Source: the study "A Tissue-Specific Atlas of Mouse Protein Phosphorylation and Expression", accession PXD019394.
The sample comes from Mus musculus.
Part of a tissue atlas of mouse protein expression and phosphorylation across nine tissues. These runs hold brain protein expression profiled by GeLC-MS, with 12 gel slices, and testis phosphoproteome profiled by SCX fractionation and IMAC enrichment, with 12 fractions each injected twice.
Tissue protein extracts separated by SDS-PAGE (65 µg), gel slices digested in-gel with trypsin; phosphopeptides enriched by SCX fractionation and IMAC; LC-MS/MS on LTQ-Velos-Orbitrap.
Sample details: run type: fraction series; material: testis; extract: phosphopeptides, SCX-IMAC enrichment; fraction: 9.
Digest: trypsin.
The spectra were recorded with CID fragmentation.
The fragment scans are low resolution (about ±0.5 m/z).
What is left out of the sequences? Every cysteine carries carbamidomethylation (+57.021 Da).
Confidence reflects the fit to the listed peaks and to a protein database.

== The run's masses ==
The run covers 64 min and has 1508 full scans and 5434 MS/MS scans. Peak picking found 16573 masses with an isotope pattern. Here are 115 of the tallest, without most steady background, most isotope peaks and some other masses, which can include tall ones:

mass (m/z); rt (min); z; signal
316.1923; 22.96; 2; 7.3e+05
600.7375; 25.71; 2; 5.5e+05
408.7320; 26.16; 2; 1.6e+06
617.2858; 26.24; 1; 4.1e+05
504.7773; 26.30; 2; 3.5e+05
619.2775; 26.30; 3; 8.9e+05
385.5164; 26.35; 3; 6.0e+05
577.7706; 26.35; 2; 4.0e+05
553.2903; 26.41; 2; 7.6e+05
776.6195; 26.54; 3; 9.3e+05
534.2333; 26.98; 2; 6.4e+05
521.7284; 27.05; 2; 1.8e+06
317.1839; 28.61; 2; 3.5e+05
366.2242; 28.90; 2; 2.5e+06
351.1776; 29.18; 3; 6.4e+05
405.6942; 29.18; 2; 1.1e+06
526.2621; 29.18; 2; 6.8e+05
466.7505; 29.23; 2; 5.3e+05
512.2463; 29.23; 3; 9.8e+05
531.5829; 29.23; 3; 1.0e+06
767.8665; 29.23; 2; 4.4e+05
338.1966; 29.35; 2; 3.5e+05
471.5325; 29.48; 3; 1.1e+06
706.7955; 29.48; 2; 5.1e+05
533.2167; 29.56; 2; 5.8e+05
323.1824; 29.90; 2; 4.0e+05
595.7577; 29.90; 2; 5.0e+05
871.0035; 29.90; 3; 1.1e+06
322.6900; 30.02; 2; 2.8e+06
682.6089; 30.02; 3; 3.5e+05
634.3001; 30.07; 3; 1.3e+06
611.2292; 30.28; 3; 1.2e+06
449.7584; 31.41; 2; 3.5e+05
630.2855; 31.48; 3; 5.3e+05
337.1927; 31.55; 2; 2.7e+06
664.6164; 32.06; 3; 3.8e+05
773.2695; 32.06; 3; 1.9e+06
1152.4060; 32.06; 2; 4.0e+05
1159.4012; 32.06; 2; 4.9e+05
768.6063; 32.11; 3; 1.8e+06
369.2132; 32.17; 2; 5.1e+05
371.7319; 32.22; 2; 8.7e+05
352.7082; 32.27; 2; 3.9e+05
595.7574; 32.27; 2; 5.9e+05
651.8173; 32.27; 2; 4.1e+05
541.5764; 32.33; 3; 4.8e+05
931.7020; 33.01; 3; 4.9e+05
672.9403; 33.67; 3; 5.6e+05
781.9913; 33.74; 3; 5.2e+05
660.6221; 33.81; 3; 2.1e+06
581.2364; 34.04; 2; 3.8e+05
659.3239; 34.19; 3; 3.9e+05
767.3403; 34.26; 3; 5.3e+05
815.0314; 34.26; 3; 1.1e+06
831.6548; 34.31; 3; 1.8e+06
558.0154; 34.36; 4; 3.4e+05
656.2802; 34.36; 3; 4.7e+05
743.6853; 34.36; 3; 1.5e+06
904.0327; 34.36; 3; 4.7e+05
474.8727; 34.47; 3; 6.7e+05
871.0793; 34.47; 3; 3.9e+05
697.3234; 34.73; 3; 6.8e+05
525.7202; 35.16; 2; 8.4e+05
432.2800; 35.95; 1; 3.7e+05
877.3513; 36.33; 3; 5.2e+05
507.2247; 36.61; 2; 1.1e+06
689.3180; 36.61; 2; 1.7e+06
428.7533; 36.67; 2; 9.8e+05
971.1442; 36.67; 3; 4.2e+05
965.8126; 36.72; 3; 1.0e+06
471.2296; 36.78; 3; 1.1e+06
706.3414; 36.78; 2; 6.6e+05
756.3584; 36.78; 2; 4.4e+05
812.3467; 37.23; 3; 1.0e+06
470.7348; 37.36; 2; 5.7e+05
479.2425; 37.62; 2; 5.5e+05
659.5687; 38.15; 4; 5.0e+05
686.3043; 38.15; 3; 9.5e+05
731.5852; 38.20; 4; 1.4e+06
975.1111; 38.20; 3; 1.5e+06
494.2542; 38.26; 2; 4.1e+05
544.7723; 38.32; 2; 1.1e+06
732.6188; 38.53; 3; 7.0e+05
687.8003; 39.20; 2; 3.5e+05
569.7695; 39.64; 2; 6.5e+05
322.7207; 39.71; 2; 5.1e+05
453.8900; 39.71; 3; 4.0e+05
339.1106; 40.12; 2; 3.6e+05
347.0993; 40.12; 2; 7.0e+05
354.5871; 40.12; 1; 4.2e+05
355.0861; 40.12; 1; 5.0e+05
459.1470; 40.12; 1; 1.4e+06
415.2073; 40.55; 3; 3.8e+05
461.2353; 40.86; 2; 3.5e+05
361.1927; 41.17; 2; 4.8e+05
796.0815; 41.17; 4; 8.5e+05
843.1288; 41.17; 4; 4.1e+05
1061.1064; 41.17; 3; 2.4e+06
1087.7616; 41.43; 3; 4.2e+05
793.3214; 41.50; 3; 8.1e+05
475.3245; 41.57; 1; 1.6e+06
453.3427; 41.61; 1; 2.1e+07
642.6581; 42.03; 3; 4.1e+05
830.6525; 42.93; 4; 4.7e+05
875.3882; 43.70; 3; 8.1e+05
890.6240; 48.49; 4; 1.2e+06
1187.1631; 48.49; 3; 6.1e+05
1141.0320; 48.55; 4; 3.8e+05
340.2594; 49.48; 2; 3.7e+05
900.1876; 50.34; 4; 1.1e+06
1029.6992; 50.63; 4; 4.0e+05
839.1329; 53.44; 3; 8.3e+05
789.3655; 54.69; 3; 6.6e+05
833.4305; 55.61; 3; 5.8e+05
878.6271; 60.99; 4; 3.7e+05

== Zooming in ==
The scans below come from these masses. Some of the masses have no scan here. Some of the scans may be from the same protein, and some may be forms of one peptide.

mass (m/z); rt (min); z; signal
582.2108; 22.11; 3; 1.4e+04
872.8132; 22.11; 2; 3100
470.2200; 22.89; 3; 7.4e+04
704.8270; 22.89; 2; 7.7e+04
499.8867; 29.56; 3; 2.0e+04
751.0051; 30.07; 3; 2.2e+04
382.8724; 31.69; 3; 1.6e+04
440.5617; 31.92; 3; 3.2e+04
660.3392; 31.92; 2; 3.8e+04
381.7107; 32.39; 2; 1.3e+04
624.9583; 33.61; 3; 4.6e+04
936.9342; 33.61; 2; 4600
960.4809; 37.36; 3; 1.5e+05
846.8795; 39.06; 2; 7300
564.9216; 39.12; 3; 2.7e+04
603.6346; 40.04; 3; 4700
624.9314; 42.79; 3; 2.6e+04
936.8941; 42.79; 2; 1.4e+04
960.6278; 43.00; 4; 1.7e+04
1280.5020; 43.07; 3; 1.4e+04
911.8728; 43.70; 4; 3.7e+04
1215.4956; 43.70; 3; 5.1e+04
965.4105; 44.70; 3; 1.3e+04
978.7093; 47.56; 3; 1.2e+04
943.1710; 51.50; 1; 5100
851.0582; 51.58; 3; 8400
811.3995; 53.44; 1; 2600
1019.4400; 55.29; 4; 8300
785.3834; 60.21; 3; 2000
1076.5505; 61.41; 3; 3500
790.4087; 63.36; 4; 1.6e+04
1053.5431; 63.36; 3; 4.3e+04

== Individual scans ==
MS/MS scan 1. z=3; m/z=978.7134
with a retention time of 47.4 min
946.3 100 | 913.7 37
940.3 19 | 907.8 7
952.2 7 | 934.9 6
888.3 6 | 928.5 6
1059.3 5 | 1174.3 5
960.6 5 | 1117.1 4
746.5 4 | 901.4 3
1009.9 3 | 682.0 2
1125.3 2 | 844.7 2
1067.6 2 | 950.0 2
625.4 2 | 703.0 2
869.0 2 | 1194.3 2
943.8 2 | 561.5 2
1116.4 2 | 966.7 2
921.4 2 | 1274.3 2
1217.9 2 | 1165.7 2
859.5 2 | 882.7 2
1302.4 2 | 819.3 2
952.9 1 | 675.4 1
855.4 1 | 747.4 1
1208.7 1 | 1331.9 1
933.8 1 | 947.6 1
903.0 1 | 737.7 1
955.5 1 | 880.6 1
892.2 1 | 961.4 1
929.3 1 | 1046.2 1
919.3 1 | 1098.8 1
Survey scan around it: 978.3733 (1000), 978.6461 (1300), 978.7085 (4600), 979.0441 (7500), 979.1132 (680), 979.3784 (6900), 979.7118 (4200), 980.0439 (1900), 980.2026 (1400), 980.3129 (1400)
Explained peaks: 625.4 = y10++; 682.0 = y11++ +L; 952.2 = y15++; 1059.3 = y17++ +VD; 1174.3 = y19++ +DD; 703.0 = b6+; 960.6 = y16-H3PO4++; 1067.6 = y18-H3PO4++; 1125.3 = y19-H3PO4++; 946.3 = precursor-H3PO4+++
Call: SS(ph)MSDDDVDS(ph)EDELKMMIAKEENR (prob. 0.40); alternatively S(ph)SMSDDDVDS(ph)EDELKMMIAKEENR (prob. 0.30); alternatively SSMS(ph)DDDVDS(ph)EDELKMMIAKEENR (prob. 0.25)
Source protein: Nucleolar protein 8 (Nol8, Q3UHX0)

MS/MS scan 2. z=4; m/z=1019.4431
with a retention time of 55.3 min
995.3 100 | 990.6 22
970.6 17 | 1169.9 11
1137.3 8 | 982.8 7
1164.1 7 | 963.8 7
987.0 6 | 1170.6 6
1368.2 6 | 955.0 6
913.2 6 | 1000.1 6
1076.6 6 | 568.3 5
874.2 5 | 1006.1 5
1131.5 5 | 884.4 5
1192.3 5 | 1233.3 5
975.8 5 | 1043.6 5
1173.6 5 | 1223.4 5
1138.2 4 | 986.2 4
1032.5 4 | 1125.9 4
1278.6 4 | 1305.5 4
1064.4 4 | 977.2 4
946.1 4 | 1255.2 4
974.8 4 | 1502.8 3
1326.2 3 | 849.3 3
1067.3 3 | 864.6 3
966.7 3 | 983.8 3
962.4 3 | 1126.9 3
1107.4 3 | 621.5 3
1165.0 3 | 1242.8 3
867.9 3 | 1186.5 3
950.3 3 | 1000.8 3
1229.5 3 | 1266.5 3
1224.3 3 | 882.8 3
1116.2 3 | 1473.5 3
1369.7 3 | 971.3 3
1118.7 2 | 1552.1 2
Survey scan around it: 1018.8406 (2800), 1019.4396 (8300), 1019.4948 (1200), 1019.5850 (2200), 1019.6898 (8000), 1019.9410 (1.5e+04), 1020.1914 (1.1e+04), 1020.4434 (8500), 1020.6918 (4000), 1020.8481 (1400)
Explained peaks: 1107.4 = y20++; 1169.9 = y31+++; 568.3 = b4+; 1173.6 = y22-H3PO4++; 621.5 = b11-H3PO4++; 1137.3 = y31-H3PO4+++ or y30+++; 995.3 = precursor-H3PO4++++
Call: YKIYPLALS(ph)PIYEDDSSQEDVLSSEVS(ph)PGHHGSS(ph)K (prob. 0.20); alternatively YKIYPLALS(ph)PIYEDDSSQEDVLSSEVS(ph)PGHHGS(ph)SK (prob. 0.20); alternatively YKIYPLALS(ph)PIYEDDSSQEDVLS(ph)SEVS(ph)PGHHGSSK (prob. 0.10); alternatively YKIYPLALS(ph)PIYEDDSS(ph)QEDVLSSEVS(ph)PGHHGSSK (prob. 0.10); alternatively something unlisted (prob. 0.40)
Source protein: Beta-gamma crystallin domain containing 3 (Crybg3, A0A338P6N4), if the peptide is right

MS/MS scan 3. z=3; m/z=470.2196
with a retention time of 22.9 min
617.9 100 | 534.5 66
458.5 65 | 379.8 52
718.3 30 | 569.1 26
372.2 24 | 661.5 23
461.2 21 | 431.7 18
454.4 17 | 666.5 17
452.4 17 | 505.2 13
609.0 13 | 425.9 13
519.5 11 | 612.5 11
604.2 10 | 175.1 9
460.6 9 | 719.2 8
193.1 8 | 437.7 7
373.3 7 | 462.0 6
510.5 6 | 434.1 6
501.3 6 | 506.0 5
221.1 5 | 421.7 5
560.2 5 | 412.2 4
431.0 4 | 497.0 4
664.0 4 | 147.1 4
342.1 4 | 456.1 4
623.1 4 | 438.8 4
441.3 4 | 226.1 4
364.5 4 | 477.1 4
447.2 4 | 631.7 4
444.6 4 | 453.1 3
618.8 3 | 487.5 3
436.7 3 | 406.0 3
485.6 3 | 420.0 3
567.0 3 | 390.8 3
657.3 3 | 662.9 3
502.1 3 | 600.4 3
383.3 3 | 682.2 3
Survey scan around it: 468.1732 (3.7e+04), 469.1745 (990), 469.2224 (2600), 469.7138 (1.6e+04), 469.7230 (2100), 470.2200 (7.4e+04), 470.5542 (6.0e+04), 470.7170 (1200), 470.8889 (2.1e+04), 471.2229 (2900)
Explained peaks: 372.2 = y3+ +PQK; 534.5 = y9++; 617.9 = y10++ +S(ph); 661.5 = y11++ +S; 175.1 = b2+ +SS; 342.1 = b3+ +S(ph); 567.0 = b5+ +PQ; 682.2 = b6+ +D; 519.5 = b9++ +KNL; 569.1 = y10-H3PO4++; 609.0 = y10-H2O++; 379.8 = y10-H3PO4+++; 612.5 = y11-H3PO4++; 373.3 = y3+ isotope
Call: SSS(ph)PQDKNLPQK (prob. 0.99)
Source protein: E3 ubiquitin-protein ligase MYCBP2 (Mycbp2, Q7TPH6)

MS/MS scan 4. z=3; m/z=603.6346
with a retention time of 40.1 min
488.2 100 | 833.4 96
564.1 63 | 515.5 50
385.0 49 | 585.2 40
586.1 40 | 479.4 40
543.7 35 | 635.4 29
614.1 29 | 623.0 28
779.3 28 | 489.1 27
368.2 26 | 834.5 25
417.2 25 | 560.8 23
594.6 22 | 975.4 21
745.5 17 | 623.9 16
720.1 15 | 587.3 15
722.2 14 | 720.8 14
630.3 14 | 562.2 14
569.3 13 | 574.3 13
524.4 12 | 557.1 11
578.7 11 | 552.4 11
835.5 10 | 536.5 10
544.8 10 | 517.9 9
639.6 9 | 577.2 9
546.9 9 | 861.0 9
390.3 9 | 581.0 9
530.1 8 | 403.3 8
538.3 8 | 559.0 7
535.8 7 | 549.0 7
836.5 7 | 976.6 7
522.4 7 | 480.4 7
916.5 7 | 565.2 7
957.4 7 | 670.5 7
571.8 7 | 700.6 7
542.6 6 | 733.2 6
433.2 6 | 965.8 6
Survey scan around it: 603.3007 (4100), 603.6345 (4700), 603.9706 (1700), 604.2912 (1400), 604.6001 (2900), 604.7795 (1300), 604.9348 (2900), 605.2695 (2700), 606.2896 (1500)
Explained peaks: 433.2 = y4+; 564.1 = y5+ +M; 722.2 = y7+ +SA; 779.3 = y8+ +G; 390.3 = y8++; 975.4 = y10+ +PV; 488.2 = y10++; 594.6 = y12++ +VL; 833.4 = b7+; 515.5 = b9++ +PV; 543.7 = b10++ +G; 623.0 = b12++ +SA; 745.5 = b14++ +MN; 957.4 = y10-H2O+; 368.2 = b7-H3PO4++; 538.3 = b11-H3PO4++; 639.6 = b13-H3PO4++; 417.2 = b7++ or b8-H3PO4++; 565.2 = y5+ isotope; 834.5 = b7+ isotope; 976.6 = y10+ isotope
Call: IRSS(ph)PVLPVGSAMNGSR via the M+1 peak (prob. 0.75); alternatively IRS(ph)SPVLPVGSAMNGSR via the M+1 peak (prob. 0.20)
Source protein: Zinc finger E-box-binding homeobox 1 (Zeb1, Q64318)

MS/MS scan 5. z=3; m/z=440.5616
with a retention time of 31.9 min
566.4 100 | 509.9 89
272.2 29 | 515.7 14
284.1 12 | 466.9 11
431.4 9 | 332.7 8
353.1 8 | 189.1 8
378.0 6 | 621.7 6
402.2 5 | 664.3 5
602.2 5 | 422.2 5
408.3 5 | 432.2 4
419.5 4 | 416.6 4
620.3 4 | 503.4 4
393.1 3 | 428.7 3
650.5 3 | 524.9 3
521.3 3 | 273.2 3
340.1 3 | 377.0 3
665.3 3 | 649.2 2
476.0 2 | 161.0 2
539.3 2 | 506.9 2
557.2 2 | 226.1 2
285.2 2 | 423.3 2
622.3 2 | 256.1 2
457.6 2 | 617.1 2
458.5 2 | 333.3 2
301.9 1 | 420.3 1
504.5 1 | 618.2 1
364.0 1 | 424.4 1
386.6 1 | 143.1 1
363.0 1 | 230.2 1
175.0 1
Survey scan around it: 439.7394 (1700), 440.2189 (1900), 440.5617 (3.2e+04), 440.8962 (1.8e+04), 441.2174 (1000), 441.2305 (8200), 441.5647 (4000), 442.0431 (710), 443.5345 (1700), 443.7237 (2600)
Explained peaks: 272.2 = y2+ +PR; 664.3 = y5+ +PKS(ph); 509.9 = y9++; 189.1 = b2+ +ST; 476.0 = b10-H3PO4++; 515.7 = b10-H2O++; 566.4 = y10++ or y5-H3PO4+
Call: STLPASVPKS(ph)PR (prob. 0.99)
Source protein: Bromodomain PHD finger transcription factor (Bptf, A2A654)

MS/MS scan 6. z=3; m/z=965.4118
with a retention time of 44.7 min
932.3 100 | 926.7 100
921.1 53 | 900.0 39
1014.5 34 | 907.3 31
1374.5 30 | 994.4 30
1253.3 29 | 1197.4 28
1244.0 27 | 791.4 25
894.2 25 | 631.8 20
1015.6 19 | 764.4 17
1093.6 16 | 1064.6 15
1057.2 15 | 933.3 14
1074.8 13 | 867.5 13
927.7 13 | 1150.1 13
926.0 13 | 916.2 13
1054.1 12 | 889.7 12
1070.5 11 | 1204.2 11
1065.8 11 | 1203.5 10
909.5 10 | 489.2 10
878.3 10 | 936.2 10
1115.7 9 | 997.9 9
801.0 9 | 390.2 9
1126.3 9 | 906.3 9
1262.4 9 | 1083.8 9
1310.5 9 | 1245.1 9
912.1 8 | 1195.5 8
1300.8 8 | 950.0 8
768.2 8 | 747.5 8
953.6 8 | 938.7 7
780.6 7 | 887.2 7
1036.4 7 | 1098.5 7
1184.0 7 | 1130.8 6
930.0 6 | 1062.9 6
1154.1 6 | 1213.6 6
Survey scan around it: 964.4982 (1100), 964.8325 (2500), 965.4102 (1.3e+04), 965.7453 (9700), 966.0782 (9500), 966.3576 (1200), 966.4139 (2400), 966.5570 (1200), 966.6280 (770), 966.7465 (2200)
Explained peaks: 390.2 = y3+ +NEK; 489.2 = y4+ +V; 747.5 = y6+ +EE; 907.3 = y7+ +C; 1036.4 = y8+ +E; 1262.4 = y10+ +PE; 631.8 = y10++; 906.3 = y14++; 1014.5 = y16++ +SE; 1093.6 = y18++ +AS; 1150.1 = y19++ +L; 780.6 = b8+; 867.5 = b9+ +S; 930.0 = b17++; 994.4 = b18++ +E; 1074.8 = b19++ +C; 1203.5 = b21++ +EE; 1253.3 = b22++ +V; 1310.5 = b23++ +N; 1374.5 = b24++ +E; 768.2 = b15-H3PO4++; 921.1 = b17-H2O++; 1204.2 = b22-H3PO4++; 1244.0 = b22-H2O++; 932.3 = precursor-H3PO4+++
Call: RLAALALASSENS(ph)ST(ph)PEECEEVNEK (prob. 0.35); alternatively RLAALALASSENSS(ph)T(ph)PEECEEVNEK (prob. 0.35); alternatively RLAALALASSENS(ph)S(ph)TPEECEEVNEK (prob. 0.20)
Source protein: Nucleolar protein 56 (Nop56, Q9D6Z1)

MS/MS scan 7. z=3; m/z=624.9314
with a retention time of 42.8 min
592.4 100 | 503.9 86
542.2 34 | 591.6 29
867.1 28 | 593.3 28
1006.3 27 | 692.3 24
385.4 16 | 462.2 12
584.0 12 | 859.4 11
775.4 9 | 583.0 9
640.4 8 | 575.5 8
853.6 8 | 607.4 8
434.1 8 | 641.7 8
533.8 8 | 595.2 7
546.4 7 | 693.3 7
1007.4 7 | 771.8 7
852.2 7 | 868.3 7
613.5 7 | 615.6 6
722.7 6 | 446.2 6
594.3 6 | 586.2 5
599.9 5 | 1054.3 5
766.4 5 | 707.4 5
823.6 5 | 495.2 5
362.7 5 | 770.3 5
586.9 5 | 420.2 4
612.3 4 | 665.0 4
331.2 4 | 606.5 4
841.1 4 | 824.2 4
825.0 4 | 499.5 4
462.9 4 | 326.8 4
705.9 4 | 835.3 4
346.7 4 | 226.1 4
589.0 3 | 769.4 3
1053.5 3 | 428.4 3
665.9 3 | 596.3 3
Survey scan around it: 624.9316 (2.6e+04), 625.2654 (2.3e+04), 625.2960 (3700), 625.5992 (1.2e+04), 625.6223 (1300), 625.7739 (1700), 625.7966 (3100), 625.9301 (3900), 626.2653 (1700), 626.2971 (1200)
Explained peaks: 692.3 = y6+; 852.2 = y7+ +C; 1006.3 = y9+ +PG; 503.9 = y9++; 584.0 = y10++ +C; 867.1 = b6+; 640.4 = b10++; 771.8 = b12++ +FD; 775.4 = y13-H3PO4++; 385.4 = b6-H3PO4++; 462.2 = b8-H3PO4++; 542.2 = b9-H3PO4++; 766.4 = b13-H3PO4++; 591.6 = b10-H3PO4++ or b9++; 592.4 = precursor-H3PO4+++; 693.3 = y6+ isotope; 1007.4 = y9+ isotope
Call: KPWS(ph)QCPGCVFDSPK (prob. 0.99)
Source protein: Protein FAM170A (Fam170a, Q66LM6)

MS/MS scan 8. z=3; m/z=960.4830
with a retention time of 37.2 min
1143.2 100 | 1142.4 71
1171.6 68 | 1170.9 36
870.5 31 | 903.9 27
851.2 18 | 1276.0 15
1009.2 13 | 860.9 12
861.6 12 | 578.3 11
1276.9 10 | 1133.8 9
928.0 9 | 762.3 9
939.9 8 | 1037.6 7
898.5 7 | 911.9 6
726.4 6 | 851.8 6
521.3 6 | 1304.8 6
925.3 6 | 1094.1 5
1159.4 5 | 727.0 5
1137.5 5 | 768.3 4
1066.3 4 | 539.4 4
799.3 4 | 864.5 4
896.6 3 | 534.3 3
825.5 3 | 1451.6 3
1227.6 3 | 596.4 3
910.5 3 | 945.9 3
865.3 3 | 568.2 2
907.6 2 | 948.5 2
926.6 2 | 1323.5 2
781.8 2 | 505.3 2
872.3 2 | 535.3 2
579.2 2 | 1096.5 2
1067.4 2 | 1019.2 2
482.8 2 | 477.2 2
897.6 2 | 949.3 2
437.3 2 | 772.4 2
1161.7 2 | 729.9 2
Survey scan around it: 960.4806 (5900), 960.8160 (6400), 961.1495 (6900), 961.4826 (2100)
Explained peaks: 768.3 = y8+; 825.5 = y9+ +G; 505.3 = y11++ +PS; 1066.3 = y12+ +G; 1137.5 = y13+ +A; 1323.5 = y15+ +GE; 1451.6 = y16+ +K; 726.4 = y16++; 860.9 = y19++ +PGD; 896.6 = y20++ +A; 925.3 = y21++ +G; 1009.2 = y23++ +PA; 1037.6 = y24++ +G; 1094.1 = y25++ +P(ox); 1142.4 = y26++ +P; 762.3 = y26+++; 1170.9 = y27++ +G; 1227.6 = y28++ +I; 1276.0 = y29++ +P; 851.2 = y29+++; 1304.8 = y30++ +G; 870.5 = y30+++; 903.9 = y31+++ +T; 539.4 = b6+; 596.4 = b7+ +G; 907.6 = b21++; 1133.8 = y26-H2O++; 521.3 = b6-H2O+; 578.3 = b7-H2O+; 579.2 = b7-H2O+ isotope; 1067.4 = y12+ isotope
Call: GLTGPIGPP(ox)GPAGAPGDKGEAGPSGPP(ox)GPTGAR (prob. 0.65); alternatively something unlisted (prob. 0.35)
Source protein: Collagen alpha-1(I) chain (Col1a1, P11087), if the peptide is right

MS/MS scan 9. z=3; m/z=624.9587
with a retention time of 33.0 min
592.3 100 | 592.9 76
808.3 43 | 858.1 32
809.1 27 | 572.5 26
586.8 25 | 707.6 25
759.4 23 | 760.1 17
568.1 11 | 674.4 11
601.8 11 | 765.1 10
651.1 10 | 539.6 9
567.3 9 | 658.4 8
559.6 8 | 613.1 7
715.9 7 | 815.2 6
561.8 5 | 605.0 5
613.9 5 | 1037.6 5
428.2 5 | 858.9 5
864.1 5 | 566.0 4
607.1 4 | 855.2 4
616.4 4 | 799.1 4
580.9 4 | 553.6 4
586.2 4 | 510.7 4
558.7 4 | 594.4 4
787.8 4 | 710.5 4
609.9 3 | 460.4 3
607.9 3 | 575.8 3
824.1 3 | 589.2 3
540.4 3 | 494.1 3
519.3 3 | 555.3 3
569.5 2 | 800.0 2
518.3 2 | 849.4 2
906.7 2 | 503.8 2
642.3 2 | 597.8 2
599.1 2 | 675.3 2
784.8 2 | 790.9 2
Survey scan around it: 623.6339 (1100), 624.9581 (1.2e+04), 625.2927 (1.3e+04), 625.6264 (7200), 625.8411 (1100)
Explained peaks: 428.2 = y4+; 567.3 = y9++; 651.1 = y10++ +S(ph); 707.6 = y11++ +L; 765.1 = y12++ +D; 808.3 = y13++ +S; 539.6 = y13+++; 858.1 = y14++ +V; 572.5 = y14+++; 658.4 = y11-H3PO4++; 759.4 = y13-H3PO4++; 674.4 = b12-H3PO4++; 592.3 = precursor-H3PO4+++
Call: ASVSDLS(ph)PRERS(ph)PALK (prob. 0.99)
Source protein: Thyroid hormone receptor-associated protein 3 (Thrap3, Q569Z6)

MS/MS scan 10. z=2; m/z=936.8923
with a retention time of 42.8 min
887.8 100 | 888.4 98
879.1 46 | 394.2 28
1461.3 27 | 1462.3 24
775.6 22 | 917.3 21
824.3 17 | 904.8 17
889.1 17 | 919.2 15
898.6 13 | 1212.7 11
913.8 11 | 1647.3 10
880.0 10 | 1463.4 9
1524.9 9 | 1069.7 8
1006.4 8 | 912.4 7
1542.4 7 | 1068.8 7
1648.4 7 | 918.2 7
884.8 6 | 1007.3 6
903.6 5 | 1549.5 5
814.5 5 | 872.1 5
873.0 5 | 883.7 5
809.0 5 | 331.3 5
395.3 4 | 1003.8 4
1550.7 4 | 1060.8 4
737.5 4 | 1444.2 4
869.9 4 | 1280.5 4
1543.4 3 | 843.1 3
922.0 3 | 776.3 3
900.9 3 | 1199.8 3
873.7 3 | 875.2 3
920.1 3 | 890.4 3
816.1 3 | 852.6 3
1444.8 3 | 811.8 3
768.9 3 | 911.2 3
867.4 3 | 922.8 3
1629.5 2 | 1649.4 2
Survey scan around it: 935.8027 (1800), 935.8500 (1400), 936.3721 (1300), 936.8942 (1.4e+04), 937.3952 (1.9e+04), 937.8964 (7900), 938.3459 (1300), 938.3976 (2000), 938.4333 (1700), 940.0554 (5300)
Explained peaks: 1006.4 = y9+; 1461.3 = y12+ +S(ph)QC; 1647.3 = y13+ +W; 824.3 = y13++; 1280.5 = b10+; 1542.4 = b12+ +FD; 1549.5 = y13-H3PO4+; 775.6 = y13-H3PO4++; 394.2 = b3-H2O+; 887.8 = precursor-H3PO4++; 395.3 = b3-H2O+ isotope; 1007.3 = y9+ isotope; 1462.3 = y12+ isotope; 1543.4 = b12+ isotope; 1550.7 = y13-H3PO4+ isotope; 1648.4 = y13+ isotope
Call: KPWS(ph)QCPGCVFDSPK (prob. 0.98)
Source protein: Protein FAM170A (Fam170a, Q66LM6)

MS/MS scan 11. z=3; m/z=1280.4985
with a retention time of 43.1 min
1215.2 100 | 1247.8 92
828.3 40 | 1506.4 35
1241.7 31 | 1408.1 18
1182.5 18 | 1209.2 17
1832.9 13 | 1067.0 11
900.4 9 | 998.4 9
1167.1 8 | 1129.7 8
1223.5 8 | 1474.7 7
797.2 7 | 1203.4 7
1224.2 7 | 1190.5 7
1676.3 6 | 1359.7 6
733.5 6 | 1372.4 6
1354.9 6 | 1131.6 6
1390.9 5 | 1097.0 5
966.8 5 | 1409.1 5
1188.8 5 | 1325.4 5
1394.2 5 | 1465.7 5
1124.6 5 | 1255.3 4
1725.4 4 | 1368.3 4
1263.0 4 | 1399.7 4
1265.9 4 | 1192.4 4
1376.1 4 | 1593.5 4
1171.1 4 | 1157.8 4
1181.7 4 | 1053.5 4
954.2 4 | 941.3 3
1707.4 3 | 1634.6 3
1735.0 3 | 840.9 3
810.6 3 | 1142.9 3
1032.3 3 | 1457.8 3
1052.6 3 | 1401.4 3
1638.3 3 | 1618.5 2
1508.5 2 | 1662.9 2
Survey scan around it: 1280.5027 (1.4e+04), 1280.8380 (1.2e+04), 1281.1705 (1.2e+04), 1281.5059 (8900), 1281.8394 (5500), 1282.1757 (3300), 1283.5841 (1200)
Explained peaks: 828.3 = y7+; 998.4 = y9+ +AV; 1465.7 = y14+; 840.9 = y16++ +SK; 1067.0 = y20++; 1131.6 = y21++ +E; 1167.1 = y22++ +A; 1474.7 = y27++; 1725.4 = y30++ +S(ph)S(ph)S(ph); 1394.2 = b10+; 1707.4 = b13+ +IAE; 1832.9 = b32++; 900.4 = y17-H2O++; 1372.4 = b24-H3PO4++; 1408.1 = b25-H3PO4++; 1457.8 = b26-H3PO4++; 1506.4 = b26++ or b27-H3PO4++; 1247.8 = precursor-H3PO4+++
Call: FQDS(ph)S(ph)S(ph)EEEDIAEEADHSKPSPGEAVPENEAIR (prob. 0.90)
Source protein: Nucleolar protein 8 (Nol8, Q3UHX0)

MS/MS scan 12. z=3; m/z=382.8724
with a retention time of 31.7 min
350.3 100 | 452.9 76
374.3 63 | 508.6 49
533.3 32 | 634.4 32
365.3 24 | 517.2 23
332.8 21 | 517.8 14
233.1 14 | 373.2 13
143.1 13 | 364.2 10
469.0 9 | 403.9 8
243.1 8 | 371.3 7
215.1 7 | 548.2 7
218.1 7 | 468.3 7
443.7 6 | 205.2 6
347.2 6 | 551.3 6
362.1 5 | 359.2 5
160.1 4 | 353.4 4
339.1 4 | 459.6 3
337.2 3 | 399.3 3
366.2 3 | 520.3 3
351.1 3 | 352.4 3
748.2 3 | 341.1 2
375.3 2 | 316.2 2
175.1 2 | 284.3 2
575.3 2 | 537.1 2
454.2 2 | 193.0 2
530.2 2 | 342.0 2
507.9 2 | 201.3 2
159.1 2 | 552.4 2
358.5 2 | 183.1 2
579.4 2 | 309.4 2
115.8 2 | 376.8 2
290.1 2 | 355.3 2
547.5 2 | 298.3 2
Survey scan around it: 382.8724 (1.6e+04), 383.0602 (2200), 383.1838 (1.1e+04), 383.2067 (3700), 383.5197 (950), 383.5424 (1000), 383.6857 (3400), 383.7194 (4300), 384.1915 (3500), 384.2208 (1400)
Explained peaks: 175.1 = y1+ +R; 452.9 = y7++; 517.2 = y8++ +E; 243.1 = b2+ +IE; 399.3 = b3+ +R; 403.9 = y7-H3PO4++; 332.8 = b6-H3PO4++; 215.1 = a2+; 371.3 = a3+; 350.3 = precursor-H3PO4+++
Call: IERPVS(ph)PLR (prob. 0.95)
Source protein: Beta-gamma crystallin domain containing 3 (Crybg3, A0A338P6N4)

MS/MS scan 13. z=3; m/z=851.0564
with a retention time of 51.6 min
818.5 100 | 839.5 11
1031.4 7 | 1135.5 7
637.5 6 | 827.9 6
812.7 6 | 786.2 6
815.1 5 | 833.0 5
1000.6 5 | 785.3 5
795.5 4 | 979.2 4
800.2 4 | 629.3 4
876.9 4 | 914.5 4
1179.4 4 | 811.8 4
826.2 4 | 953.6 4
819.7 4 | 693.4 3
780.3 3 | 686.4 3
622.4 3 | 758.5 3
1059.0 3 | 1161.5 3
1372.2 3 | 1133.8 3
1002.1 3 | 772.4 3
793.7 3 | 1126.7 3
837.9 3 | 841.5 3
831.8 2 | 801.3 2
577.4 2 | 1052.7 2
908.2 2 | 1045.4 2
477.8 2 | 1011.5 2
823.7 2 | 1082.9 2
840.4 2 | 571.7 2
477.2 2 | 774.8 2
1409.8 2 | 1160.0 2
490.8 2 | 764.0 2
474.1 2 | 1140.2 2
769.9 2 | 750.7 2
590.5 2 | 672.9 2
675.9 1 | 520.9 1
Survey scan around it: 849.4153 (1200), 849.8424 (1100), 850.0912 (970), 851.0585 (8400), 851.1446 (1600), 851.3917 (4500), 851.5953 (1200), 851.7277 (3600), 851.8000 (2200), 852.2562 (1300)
Explained peaks: 953.6 = y8+; 1409.8 = y12+; 800.2 = b6+; 622.4 = b10++; 686.4 = b12-H3PO4++; 839.5 = y7-NH3+ or b14-H2O++; 818.5 = precursor-H3PO4+++; 801.3 = b6+ isotope
Call: S(ph)RS(ph)PPDRDATEPEPLVDQLIR (prob. 0.90)
Source protein: F-box/WD repeat-containing protein 8 (Fbxw8, Q8BIA4)

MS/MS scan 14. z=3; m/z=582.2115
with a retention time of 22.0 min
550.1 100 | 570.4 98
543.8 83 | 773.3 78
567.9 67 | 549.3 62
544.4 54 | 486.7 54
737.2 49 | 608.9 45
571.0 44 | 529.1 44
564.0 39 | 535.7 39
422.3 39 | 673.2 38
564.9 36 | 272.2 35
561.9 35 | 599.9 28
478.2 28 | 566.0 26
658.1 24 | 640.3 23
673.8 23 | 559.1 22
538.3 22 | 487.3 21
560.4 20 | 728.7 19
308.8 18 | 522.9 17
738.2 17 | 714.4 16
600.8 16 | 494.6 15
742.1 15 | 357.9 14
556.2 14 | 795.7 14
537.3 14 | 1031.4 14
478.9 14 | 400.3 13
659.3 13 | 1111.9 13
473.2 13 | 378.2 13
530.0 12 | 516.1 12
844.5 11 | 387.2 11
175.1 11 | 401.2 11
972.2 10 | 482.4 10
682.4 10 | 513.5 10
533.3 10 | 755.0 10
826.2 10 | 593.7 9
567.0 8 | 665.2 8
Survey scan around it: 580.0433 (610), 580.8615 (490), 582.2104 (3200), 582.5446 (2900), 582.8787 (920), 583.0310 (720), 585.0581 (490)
Explained peaks: 714.4 = y6+; 357.9 = y6++; 422.3 = y7++ +E; 972.2 = y8+ +E; 486.7 = y8++; 543.8 = y9++ +D; 608.9 = y10++ +E; 673.2 = y11++ +E; 400.3 = b4+; 529.1 = b5+ +E; 658.1 = b6+ +E; 773.3 = b7+ +D; 387.2 = b7++; 1031.4 = b9+ +EE; 516.1 = b9++; 742.1 = b13++; 308.8 = y6-H3PO4++; 640.3 = b6-H2O+; 378.2 = b7-H2O++; 549.3 = precursor-H3PO4+++; 530.0 = b5+ isotope; 659.3 = b6+ isotope
Call: NVGEEEDEERGS(ph)AED (prob. 0.99)
Source protein: Isoform 3 of Protein CLEC16A (Clec16a, Q80U30-3) (or a close relative)

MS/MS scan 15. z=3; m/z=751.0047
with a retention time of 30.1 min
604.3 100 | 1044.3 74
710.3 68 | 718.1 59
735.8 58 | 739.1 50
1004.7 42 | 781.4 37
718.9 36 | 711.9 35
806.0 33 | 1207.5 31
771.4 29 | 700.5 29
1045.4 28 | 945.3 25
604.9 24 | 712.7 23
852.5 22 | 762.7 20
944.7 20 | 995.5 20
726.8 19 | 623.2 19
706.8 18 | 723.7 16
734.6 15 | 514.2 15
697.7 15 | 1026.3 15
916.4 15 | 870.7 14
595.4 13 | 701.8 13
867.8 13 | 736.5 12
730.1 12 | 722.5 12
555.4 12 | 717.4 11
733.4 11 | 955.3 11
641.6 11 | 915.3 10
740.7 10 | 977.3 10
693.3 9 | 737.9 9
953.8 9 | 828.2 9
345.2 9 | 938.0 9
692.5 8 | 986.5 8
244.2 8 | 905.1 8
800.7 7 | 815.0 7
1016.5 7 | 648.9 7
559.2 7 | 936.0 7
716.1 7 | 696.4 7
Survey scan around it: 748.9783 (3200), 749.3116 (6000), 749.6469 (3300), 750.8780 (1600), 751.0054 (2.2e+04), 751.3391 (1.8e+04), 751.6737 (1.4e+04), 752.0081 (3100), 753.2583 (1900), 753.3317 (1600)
Explained peaks: 244.2 = y2+ +PK; 345.2 = y3+ +T; 710.3 = y6+ +S(ph)PT; 781.4 = y7+ +A; 852.5 = y8+ +A; 1207.5 = y11+ +PEE; 604.3 = y11++; 915.3 = b9+; 700.5 = b13++; 735.8 = b14++ +A; 771.4 = b15++ +A; 953.8 = b18++ +S(ph)PT; 1004.7 = b19++ +T; 555.4 = y11-H3PO4++; 595.4 = y11-H2O++; 806.0 = b16-H3PO4++; 905.1 = b18-H3PO4++; 995.5 = b19-H2O++; 693.3 = y6-NH3+ or y19+++; 718.1 = precursor-H3PO4+++
Call: SSPKEEVASEPEEAAS(ph)PTTPK (prob. 0.45); alternatively SSPKEEVASEPEEAASPT(ph)TPK (prob. 0.30); alternatively SSPKEEVASEPEEAASPTT(ph)PK (prob. 0.20)
Source protein: Nucleolar protein 56 (Nop56, Q9D6Z1)

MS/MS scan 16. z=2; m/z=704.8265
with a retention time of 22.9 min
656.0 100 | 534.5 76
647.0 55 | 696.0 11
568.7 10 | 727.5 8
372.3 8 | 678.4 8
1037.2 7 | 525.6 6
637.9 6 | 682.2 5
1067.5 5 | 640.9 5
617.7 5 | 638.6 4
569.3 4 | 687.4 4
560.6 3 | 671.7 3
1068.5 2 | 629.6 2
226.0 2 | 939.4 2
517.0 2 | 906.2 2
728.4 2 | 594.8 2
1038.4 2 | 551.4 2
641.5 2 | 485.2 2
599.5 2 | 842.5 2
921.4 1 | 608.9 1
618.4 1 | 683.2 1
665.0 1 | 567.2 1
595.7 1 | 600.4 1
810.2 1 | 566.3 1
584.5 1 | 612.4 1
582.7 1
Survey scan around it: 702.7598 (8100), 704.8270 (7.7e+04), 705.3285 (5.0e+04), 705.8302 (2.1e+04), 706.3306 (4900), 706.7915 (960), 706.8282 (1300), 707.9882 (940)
Same neutral mass as scan 3, at another charge and at about the same time. Shared peaks include scan 3's b6+, y3+, y9++ and y10++.
Explained peaks: 372.3 = y3+ +PQK; 727.5 = y6+ +KNL; 1067.5 = y9+ +PQD; 534.5 = y9++; 617.7 = y10++ +S(ph); 682.2 = b6+; 1037.2 = b9+ +KNL; 568.7 = y10-H3PO4++; 939.4 = b9-H3PO4+; 656.0 = precursor-H3PO4++; 696.0 = precursor-H2O++; 683.2 = b6+ isotope; 728.4 = y6+ isotope; 1038.4 = b9+ isotope; 1068.5 = y9+ isotope
Call: SSS(ph)PQDKNLPQK (prob. 0.98)
Source protein: E3 ubiquitin-protein ligase MYCBP2 (Mycbp2, Q7TPH6)

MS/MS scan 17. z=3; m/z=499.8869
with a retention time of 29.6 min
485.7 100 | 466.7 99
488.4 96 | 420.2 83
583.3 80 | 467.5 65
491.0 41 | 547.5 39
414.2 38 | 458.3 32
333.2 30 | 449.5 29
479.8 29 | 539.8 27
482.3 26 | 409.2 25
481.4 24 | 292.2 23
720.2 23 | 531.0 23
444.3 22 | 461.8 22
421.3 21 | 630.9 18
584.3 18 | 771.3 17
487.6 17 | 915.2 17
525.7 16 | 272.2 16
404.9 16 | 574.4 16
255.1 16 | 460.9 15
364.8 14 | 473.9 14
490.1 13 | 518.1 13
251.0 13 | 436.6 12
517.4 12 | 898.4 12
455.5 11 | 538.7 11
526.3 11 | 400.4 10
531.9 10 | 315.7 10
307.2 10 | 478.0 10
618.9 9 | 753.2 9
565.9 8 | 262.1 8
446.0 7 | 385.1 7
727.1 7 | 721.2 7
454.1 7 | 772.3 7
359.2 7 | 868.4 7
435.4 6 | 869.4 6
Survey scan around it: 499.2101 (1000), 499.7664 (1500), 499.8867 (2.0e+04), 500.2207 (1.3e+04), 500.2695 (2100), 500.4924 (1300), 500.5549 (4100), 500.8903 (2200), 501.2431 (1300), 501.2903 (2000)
Explained peaks: 409.2 = y3+ +FDK; 458.3 = y7++; 539.8 = y8++ +Y; 333.2 = b3+ +GCD; 420.2 = b4+ +S; 618.9 = b10++; 583.3 = b5+ or y9++; 421.3 = b4+ isotope
Call: GCDSYMVYLFDK (prob. 0.75); alternatively something unlisted (prob. 0.25)
Source protein: Inhibitor of nuclear factor kappa-B kinase subunit alpha (Chuk, Q60680), if the peptide is right

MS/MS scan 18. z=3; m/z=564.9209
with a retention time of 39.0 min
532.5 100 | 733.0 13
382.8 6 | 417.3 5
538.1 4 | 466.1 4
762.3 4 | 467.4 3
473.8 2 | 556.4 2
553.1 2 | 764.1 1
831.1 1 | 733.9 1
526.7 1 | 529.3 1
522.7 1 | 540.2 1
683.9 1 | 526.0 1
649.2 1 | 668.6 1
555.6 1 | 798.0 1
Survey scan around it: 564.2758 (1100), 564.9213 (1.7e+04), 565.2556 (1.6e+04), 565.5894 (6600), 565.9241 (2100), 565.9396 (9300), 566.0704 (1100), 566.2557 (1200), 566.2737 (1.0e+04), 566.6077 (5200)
Explained peaks: 467.4 = y3+ +YER; 382.8 = y6++ +PEA; 466.1 = y7++ +S(ph); 733.0 = y11++; 762.3 = b6+; 417.3 = y7-H3PO4++; 532.5 = precursor-H3PO4+++
Call: VEKYEIS(ph)PEAYER (prob. 0.99)
Source protein: Tubulin-folding cofactor B (Tbcb, Q9D1E6)

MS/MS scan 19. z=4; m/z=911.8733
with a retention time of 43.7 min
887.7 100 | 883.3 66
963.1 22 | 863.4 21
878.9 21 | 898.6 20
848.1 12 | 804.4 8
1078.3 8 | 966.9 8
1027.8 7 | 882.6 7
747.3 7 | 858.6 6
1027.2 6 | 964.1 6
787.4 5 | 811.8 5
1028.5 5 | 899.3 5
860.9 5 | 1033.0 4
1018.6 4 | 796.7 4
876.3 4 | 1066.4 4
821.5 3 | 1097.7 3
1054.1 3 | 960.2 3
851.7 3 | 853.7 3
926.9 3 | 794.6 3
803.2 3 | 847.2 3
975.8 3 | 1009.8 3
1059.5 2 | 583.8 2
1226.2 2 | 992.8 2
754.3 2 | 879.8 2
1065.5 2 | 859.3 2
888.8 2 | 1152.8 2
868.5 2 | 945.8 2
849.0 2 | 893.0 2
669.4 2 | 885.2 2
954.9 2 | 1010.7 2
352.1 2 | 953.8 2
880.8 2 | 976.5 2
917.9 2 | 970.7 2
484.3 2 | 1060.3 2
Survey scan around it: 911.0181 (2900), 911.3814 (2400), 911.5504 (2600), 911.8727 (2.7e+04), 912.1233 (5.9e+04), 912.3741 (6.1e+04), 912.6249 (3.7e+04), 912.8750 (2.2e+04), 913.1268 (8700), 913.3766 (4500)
Explained peaks: 804.4 = y13++; 848.1 = y14++ +S; 898.6 = y15++ +T; 963.1 = y16++ +E; 1078.3 = y18++ +TE; 1226.2 = y20++ +S(ph)E; 1065.5 = b9+; 747.3 = b13-H3PO4++; 876.3 = b15-H3PO4++; 926.9 = b16-H3PO4++; 887.7 = precursor-H3PO4++++
Call: THIVFAS(ph)DNES(ph)ETEETSTQEQSCPEKELMK (prob. 0.75); alternatively THIVFAS(ph)DNESET(ph)EETSTQEQSCPEKELMK (prob. 0.05); alternatively something unlisted (prob. 0.20)
Source protein: Nucleolar protein 8 (Nol8, Q3UHX0), if the peptide is right

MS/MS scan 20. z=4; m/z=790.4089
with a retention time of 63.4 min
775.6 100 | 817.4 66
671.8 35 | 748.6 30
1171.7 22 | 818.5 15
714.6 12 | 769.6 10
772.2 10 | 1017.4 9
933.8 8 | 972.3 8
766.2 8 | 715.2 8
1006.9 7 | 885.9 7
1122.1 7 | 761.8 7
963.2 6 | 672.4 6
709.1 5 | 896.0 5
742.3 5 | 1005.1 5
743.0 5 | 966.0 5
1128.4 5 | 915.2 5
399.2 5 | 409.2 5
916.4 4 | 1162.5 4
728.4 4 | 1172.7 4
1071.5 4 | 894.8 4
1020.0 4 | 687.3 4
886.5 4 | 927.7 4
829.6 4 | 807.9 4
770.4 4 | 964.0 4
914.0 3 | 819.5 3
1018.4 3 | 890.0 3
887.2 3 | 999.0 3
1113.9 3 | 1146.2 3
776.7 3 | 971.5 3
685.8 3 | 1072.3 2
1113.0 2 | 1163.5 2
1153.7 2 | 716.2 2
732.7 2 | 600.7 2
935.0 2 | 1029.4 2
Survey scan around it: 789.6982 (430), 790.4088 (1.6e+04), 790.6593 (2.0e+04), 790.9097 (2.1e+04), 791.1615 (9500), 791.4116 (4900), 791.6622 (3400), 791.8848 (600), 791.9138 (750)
Explained peaks: 817.4 = y7+; 1017.4 = y9+ +TV; 399.2 = b3+ +IER; 972.3 = b8+; 671.8 = b18+++; 714.6 = b19+++ +E; 1171.7 = b21++ +TV; 748.6 = b20+++ or b21-H3PO4+++; 818.5 = y7+ isotope; 1018.4 = y9+ isotope
Call: IERPVS(ph)PLRDAEDVLGNAETVPFVLDVK (prob. 0.98)
Source protein: Beta-gamma crystallin domain containing 3 (Crybg3, A0A338P6N4)

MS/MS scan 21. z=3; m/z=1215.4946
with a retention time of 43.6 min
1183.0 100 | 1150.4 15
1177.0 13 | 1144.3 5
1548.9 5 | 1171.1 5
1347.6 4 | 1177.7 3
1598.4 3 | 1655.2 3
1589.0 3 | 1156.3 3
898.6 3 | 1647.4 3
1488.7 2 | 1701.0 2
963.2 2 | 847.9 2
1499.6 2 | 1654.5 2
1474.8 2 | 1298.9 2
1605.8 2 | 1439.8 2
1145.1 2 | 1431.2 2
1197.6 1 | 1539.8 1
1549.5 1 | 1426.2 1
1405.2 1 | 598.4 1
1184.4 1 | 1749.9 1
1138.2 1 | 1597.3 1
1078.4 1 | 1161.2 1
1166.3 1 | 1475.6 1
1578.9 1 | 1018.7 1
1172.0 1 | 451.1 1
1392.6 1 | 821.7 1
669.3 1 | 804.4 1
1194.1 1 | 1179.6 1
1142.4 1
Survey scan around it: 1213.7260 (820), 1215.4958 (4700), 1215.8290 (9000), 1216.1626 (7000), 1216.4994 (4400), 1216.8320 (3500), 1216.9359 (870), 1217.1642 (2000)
Explained peaks: 847.9 = y14++; 898.6 = y15++ +T; 963.2 = y16++ +E; 1347.6 = y22++; 1647.4 = y27++; 1177.0 = y20-H3PO4++; 1548.9 = y26-H3PO4++; 1598.4 = y27-H3PO4++; 1655.2 = y28-H3PO4++; 1701.0 = b29-H3PO4++; 1183.0 = precursor-H3PO4+++
Call: THIVFAS(ph)DNES(ph)ETEETSTQEQSCPEKELMK (prob. 0.85); alternatively THIVFAS(ph)DNESET(ph)EETSTQEQSCPEKELMK (prob. 0.05)
Source protein: Nucleolar protein 8 (Nol8, Q3UHX0)

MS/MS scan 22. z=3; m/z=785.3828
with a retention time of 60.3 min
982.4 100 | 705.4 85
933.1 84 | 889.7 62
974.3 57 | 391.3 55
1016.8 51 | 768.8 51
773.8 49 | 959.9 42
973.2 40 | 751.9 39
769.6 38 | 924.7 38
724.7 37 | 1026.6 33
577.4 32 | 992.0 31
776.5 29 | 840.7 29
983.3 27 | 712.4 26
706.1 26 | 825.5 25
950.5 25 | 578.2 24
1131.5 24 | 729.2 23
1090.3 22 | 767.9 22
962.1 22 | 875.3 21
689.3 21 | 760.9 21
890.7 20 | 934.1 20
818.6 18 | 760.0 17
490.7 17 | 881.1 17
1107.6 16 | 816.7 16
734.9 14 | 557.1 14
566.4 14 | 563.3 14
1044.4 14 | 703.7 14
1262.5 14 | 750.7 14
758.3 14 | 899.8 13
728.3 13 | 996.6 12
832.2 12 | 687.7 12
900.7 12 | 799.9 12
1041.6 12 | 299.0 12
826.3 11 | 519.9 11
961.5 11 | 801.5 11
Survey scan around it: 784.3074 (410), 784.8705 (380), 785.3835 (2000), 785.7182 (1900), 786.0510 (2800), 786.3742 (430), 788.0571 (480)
Explained peaks: 391.3 = y3+ +SER; 577.4 = y5+ +SV; 705.4 = y6+ +Q; 818.6 = y7+ +L; 566.4 = y10++ +LSL; 712.4 = b13++; 768.8 = b14++ +L; 825.5 = b15++ +L; 889.7 = b16++ +Q; 933.1 = b17++ +S; 982.4 = b18++ +V; 801.5 = y7-NH3+; 760.0 = b14-H2O++; 776.5 = b15-H3PO4++; 816.7 = b15-H2O++; 840.7 = b16-H3PO4++; 1041.6 = b20-H3PO4++
Call: SRESANQPS(ph)SVLSLLQSVSER (prob. 0.30); alternatively SRESANQPSSVLS(ph)LLQSVSER (prob. 0.20); alternatively SRES(ph)ANQPSSVLSLLQSVSER (prob. 0.15); alternatively SRESANQPSS(ph)VLSLLQSVSER (prob. 0.15); alternatively something unlisted (prob. 0.20)
Source protein: Beta-gamma crystallin domain containing 3 (Crybg3, A0A338P6N4)

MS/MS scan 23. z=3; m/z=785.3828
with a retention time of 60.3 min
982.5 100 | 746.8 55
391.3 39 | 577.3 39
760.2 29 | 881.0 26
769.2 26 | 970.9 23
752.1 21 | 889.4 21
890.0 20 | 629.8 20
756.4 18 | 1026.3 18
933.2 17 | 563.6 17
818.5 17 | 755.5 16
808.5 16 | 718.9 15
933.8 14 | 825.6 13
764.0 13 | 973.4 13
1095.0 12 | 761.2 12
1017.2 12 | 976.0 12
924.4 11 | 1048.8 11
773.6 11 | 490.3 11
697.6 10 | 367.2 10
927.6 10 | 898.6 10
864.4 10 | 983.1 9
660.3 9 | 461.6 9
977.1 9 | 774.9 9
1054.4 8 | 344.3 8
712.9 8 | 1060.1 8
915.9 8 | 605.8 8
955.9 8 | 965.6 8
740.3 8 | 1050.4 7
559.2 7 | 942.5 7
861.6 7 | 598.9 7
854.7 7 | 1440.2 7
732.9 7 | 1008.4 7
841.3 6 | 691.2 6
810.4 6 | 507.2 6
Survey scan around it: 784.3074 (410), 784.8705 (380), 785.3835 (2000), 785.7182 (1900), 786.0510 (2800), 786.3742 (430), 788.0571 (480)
Explained peaks: 391.3 = y3+ +SER; 490.3 = y4+ +V; 577.3 = y5+ +S; 818.5 = y7+ +LQ; 773.6 = b7+; 769.2 = b14++; 825.6 = b15++ +L; 889.4 = b16++ +Q; 933.2 = b17++ +S; 982.5 = b18++ +V; 1026.3 = b19++ +S; 559.2 = y5-H2O+; 942.5 = y18-H3PO4++; 755.5 = b7-H2O+; 563.6 = b11-H3PO4++; 933.8 = b18-H3PO4++; 1017.2 = b19-H2O++; 756.4 = b7-NH3+ or y20+++
Call: SRESANQPSS(ph)VLSLLQSVSER (prob. 0.35); alternatively SRESANQPS(ph)SVLSLLQSVSER (prob. 0.25); alternatively SRESANQPSSVLS(ph)LLQSVSER (prob. 0.25); alternatively SRES(ph)ANQPSSVLSLLQSVSER (prob. 0.10)
Source protein: Beta-gamma crystallin domain containing 3 (Crybg3, A0A338P6N4)

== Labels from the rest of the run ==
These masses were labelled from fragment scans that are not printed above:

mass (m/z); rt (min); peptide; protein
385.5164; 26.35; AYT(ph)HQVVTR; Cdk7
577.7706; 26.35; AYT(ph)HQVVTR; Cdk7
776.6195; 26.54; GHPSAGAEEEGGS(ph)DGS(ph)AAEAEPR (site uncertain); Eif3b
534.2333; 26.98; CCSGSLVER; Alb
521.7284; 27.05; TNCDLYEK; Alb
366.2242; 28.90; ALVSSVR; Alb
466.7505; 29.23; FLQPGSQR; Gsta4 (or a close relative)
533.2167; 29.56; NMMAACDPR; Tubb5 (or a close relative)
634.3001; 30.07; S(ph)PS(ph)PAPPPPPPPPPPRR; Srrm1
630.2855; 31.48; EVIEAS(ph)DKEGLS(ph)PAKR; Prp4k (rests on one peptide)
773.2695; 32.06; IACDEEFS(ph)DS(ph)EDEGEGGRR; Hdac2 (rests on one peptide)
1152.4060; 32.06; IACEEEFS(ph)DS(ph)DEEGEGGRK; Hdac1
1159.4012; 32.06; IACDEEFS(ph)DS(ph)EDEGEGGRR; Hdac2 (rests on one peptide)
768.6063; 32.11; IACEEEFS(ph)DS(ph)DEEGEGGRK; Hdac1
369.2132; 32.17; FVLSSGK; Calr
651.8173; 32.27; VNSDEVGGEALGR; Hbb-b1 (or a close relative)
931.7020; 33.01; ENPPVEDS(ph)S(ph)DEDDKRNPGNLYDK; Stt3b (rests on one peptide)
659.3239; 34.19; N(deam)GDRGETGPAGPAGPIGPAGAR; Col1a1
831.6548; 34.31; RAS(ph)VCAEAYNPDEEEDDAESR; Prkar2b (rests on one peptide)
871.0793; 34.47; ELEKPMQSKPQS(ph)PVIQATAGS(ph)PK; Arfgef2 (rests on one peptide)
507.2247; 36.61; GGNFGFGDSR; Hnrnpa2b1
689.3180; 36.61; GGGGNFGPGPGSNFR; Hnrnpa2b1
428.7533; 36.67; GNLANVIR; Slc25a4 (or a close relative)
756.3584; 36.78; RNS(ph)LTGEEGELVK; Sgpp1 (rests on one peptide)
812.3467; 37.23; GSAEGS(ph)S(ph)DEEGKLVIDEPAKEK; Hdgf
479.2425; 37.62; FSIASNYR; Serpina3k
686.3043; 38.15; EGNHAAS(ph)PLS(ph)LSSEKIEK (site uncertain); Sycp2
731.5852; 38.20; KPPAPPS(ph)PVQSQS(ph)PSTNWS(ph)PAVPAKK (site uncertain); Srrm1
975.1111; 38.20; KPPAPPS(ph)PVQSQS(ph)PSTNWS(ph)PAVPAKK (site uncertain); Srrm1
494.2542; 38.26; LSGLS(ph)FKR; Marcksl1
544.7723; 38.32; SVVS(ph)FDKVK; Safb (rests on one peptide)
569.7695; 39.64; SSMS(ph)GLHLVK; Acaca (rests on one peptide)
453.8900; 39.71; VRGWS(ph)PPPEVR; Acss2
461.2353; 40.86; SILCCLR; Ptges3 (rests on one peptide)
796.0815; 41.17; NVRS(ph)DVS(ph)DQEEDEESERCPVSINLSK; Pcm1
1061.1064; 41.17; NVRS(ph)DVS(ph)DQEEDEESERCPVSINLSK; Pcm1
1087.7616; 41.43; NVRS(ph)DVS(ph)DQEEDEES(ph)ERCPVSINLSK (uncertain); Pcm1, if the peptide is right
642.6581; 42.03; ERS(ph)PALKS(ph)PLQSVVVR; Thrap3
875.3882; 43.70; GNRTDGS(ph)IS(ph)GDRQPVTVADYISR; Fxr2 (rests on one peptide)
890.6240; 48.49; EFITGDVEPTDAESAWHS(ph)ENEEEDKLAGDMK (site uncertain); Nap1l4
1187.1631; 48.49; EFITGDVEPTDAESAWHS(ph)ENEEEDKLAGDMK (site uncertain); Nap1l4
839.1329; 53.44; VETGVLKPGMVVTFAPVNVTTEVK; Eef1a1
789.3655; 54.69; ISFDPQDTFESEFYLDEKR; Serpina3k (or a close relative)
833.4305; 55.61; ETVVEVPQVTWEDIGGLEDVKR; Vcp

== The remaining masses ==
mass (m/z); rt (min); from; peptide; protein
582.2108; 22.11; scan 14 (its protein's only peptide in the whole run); NVGEEEDEERGS(ph)AED; Clec16a (or a close relative) (rests on one peptide)
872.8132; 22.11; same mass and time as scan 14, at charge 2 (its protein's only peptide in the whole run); NVGEEEDEERGS(ph)AED; Clec16a (or a close relative) (rests on one peptide)
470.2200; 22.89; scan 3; SSS(ph)PQDKNLPQK; Mycbp2
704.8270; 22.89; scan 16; SSS(ph)PQDKNLPQK; Mycbp2
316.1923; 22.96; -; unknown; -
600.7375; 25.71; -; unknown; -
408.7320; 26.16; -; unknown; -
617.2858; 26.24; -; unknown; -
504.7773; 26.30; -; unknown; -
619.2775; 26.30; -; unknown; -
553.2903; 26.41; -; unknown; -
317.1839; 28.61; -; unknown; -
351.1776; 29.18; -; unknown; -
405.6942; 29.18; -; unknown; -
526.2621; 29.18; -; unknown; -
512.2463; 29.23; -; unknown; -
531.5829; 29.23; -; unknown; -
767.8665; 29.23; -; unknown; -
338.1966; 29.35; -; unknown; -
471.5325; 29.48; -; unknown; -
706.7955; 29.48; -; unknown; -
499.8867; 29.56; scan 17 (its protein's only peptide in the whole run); GCDSYMVYLFDK (uncertain); Chuk, if the peptide is right (rests on one peptide)
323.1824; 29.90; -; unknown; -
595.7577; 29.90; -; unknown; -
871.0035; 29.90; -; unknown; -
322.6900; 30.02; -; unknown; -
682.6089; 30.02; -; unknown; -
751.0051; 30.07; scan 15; SSPKEEVASEPEEAAS(ph)PTTPK (site uncertain); Nop56
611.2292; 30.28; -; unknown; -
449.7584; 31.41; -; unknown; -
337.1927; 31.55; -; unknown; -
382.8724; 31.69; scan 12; IERPVS(ph)PLR; Crybg3
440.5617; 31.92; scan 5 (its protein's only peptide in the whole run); STLPASVPKS(ph)PR; Bptf (rests on one peptide)
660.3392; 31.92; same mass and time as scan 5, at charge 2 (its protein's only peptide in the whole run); STLPASVPKS(ph)PR; Bptf (rests on one peptide)
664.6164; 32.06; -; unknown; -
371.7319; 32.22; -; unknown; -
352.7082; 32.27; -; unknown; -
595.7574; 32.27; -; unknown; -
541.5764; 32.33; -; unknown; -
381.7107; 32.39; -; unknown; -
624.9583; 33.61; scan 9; ASVSDLS(ph)PRERS(ph)PALK; Thrap3
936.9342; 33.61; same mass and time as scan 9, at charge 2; ASVSDLS(ph)PRERS(ph)PALK; Thrap3
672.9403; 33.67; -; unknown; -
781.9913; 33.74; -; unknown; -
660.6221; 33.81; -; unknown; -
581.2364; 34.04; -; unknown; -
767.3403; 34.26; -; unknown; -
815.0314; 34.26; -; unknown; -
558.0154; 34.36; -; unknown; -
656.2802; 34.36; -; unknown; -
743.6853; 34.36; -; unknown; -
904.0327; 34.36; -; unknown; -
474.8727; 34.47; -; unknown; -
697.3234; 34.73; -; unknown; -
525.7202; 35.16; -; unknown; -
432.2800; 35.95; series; likely a PEG-type polymer or detergent, one of a series 44.026 Da apart in neutral mass; -
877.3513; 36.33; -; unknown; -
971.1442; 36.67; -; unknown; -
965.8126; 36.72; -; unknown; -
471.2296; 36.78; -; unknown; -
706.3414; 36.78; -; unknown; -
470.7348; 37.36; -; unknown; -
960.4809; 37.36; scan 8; GLTGPIGPP(ox)GPAGAPGDKGEAGPSGPP(ox)GPTGAR (uncertain); Col1a1, if the peptide is right
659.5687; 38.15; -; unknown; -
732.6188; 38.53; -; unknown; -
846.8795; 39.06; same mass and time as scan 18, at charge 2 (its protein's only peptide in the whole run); VEKYEIS(ph)PEAYER; Tbcb (rests on one peptide)
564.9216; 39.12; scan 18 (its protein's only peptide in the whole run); VEKYEIS(ph)PEAYER; Tbcb (rests on one peptide)
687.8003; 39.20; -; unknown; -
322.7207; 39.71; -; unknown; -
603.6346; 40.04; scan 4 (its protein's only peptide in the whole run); IRSS(ph)PVLPVGSAMNGSR via the M+1 peak (site uncertain); Zeb1 (rests on one peptide)
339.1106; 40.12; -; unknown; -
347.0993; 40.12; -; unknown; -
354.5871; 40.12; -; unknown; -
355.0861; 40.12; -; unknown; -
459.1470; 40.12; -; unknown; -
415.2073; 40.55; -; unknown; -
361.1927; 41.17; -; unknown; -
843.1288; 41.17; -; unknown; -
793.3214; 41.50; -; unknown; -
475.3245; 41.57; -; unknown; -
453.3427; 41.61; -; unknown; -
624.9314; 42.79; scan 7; KPWS(ph)QCPGCVFDSPK; Fam170a
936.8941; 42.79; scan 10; KPWS(ph)QCPGCVFDSPK; Fam170a
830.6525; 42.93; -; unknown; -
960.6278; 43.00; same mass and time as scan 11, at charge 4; FQDS(ph)S(ph)S(ph)EEEDIAEEADHSKPSPGEAVPENEAIR; Nol8
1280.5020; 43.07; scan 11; FQDS(ph)S(ph)S(ph)EEEDIAEEADHSKPSPGEAVPENEAIR; Nol8
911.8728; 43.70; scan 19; THIVFAS(ph)DNES(ph)ETEETSTQEQSCPEKELMK (uncertain); Nol8, if the peptide is right
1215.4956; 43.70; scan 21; THIVFAS(ph)DNES(ph)ETEETSTQEQSCPEKELMK (site uncertain); Nol8
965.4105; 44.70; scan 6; RLAALALASSENS(ph)ST(ph)PEECEEVNEK (site uncertain); Nop56
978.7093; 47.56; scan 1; SS(ph)MSDDDVDS(ph)EDELKMMIAKEENR (site uncertain); Nol8
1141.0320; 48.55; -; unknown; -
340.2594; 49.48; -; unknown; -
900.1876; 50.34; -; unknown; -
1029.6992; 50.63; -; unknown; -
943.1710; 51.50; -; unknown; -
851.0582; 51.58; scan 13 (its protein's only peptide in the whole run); S(ph)RS(ph)PPDRDATEPEPLVDQLIR; Fbxw8 (rests on one peptide)
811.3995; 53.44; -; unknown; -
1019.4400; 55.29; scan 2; YKIYPLALS(ph)PIYEDDSSQEDVLSSEVS(ph)PGHHGSS(ph)K (only a guess); Crybg3, if the peptide is right
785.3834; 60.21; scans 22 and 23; SRESANQPSS(ph)VLSLLQSVSER (site uncertain); Crybg3
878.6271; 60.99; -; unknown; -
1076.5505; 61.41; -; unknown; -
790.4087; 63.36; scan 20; IERPVS(ph)PLRDAEDVLGNAETVPFVLDVK; Crybg3
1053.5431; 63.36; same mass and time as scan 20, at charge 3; IERPVS(ph)PLRDAEDVLGNAETVPFVLDVK; Crybg3

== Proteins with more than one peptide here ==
- Scans 1, 11 and 21: 3 peptides of Nucleolar protein 8 (Nol8, Q3UHX0). These scans cover residues 297-320, 777-806 and 1060-1092 of its 1147 residues. Scan 19 may belong here too.
- Scans 6 and 15: 2 peptides of Nucleolar protein 56 (Nop56, Q9D6Z1). These scans cover residues 453-477 and 528-548 of its 580 residues.
- Scans 12, 20, 22 and 23: 3 peptides of Beta-gamma crystallin domain containing 3 (Crybg3, A0A338P6N4). These scans cover residues 1762-1789 and 2096-2116 of its 2952 residues. Scan 2 may belong here too.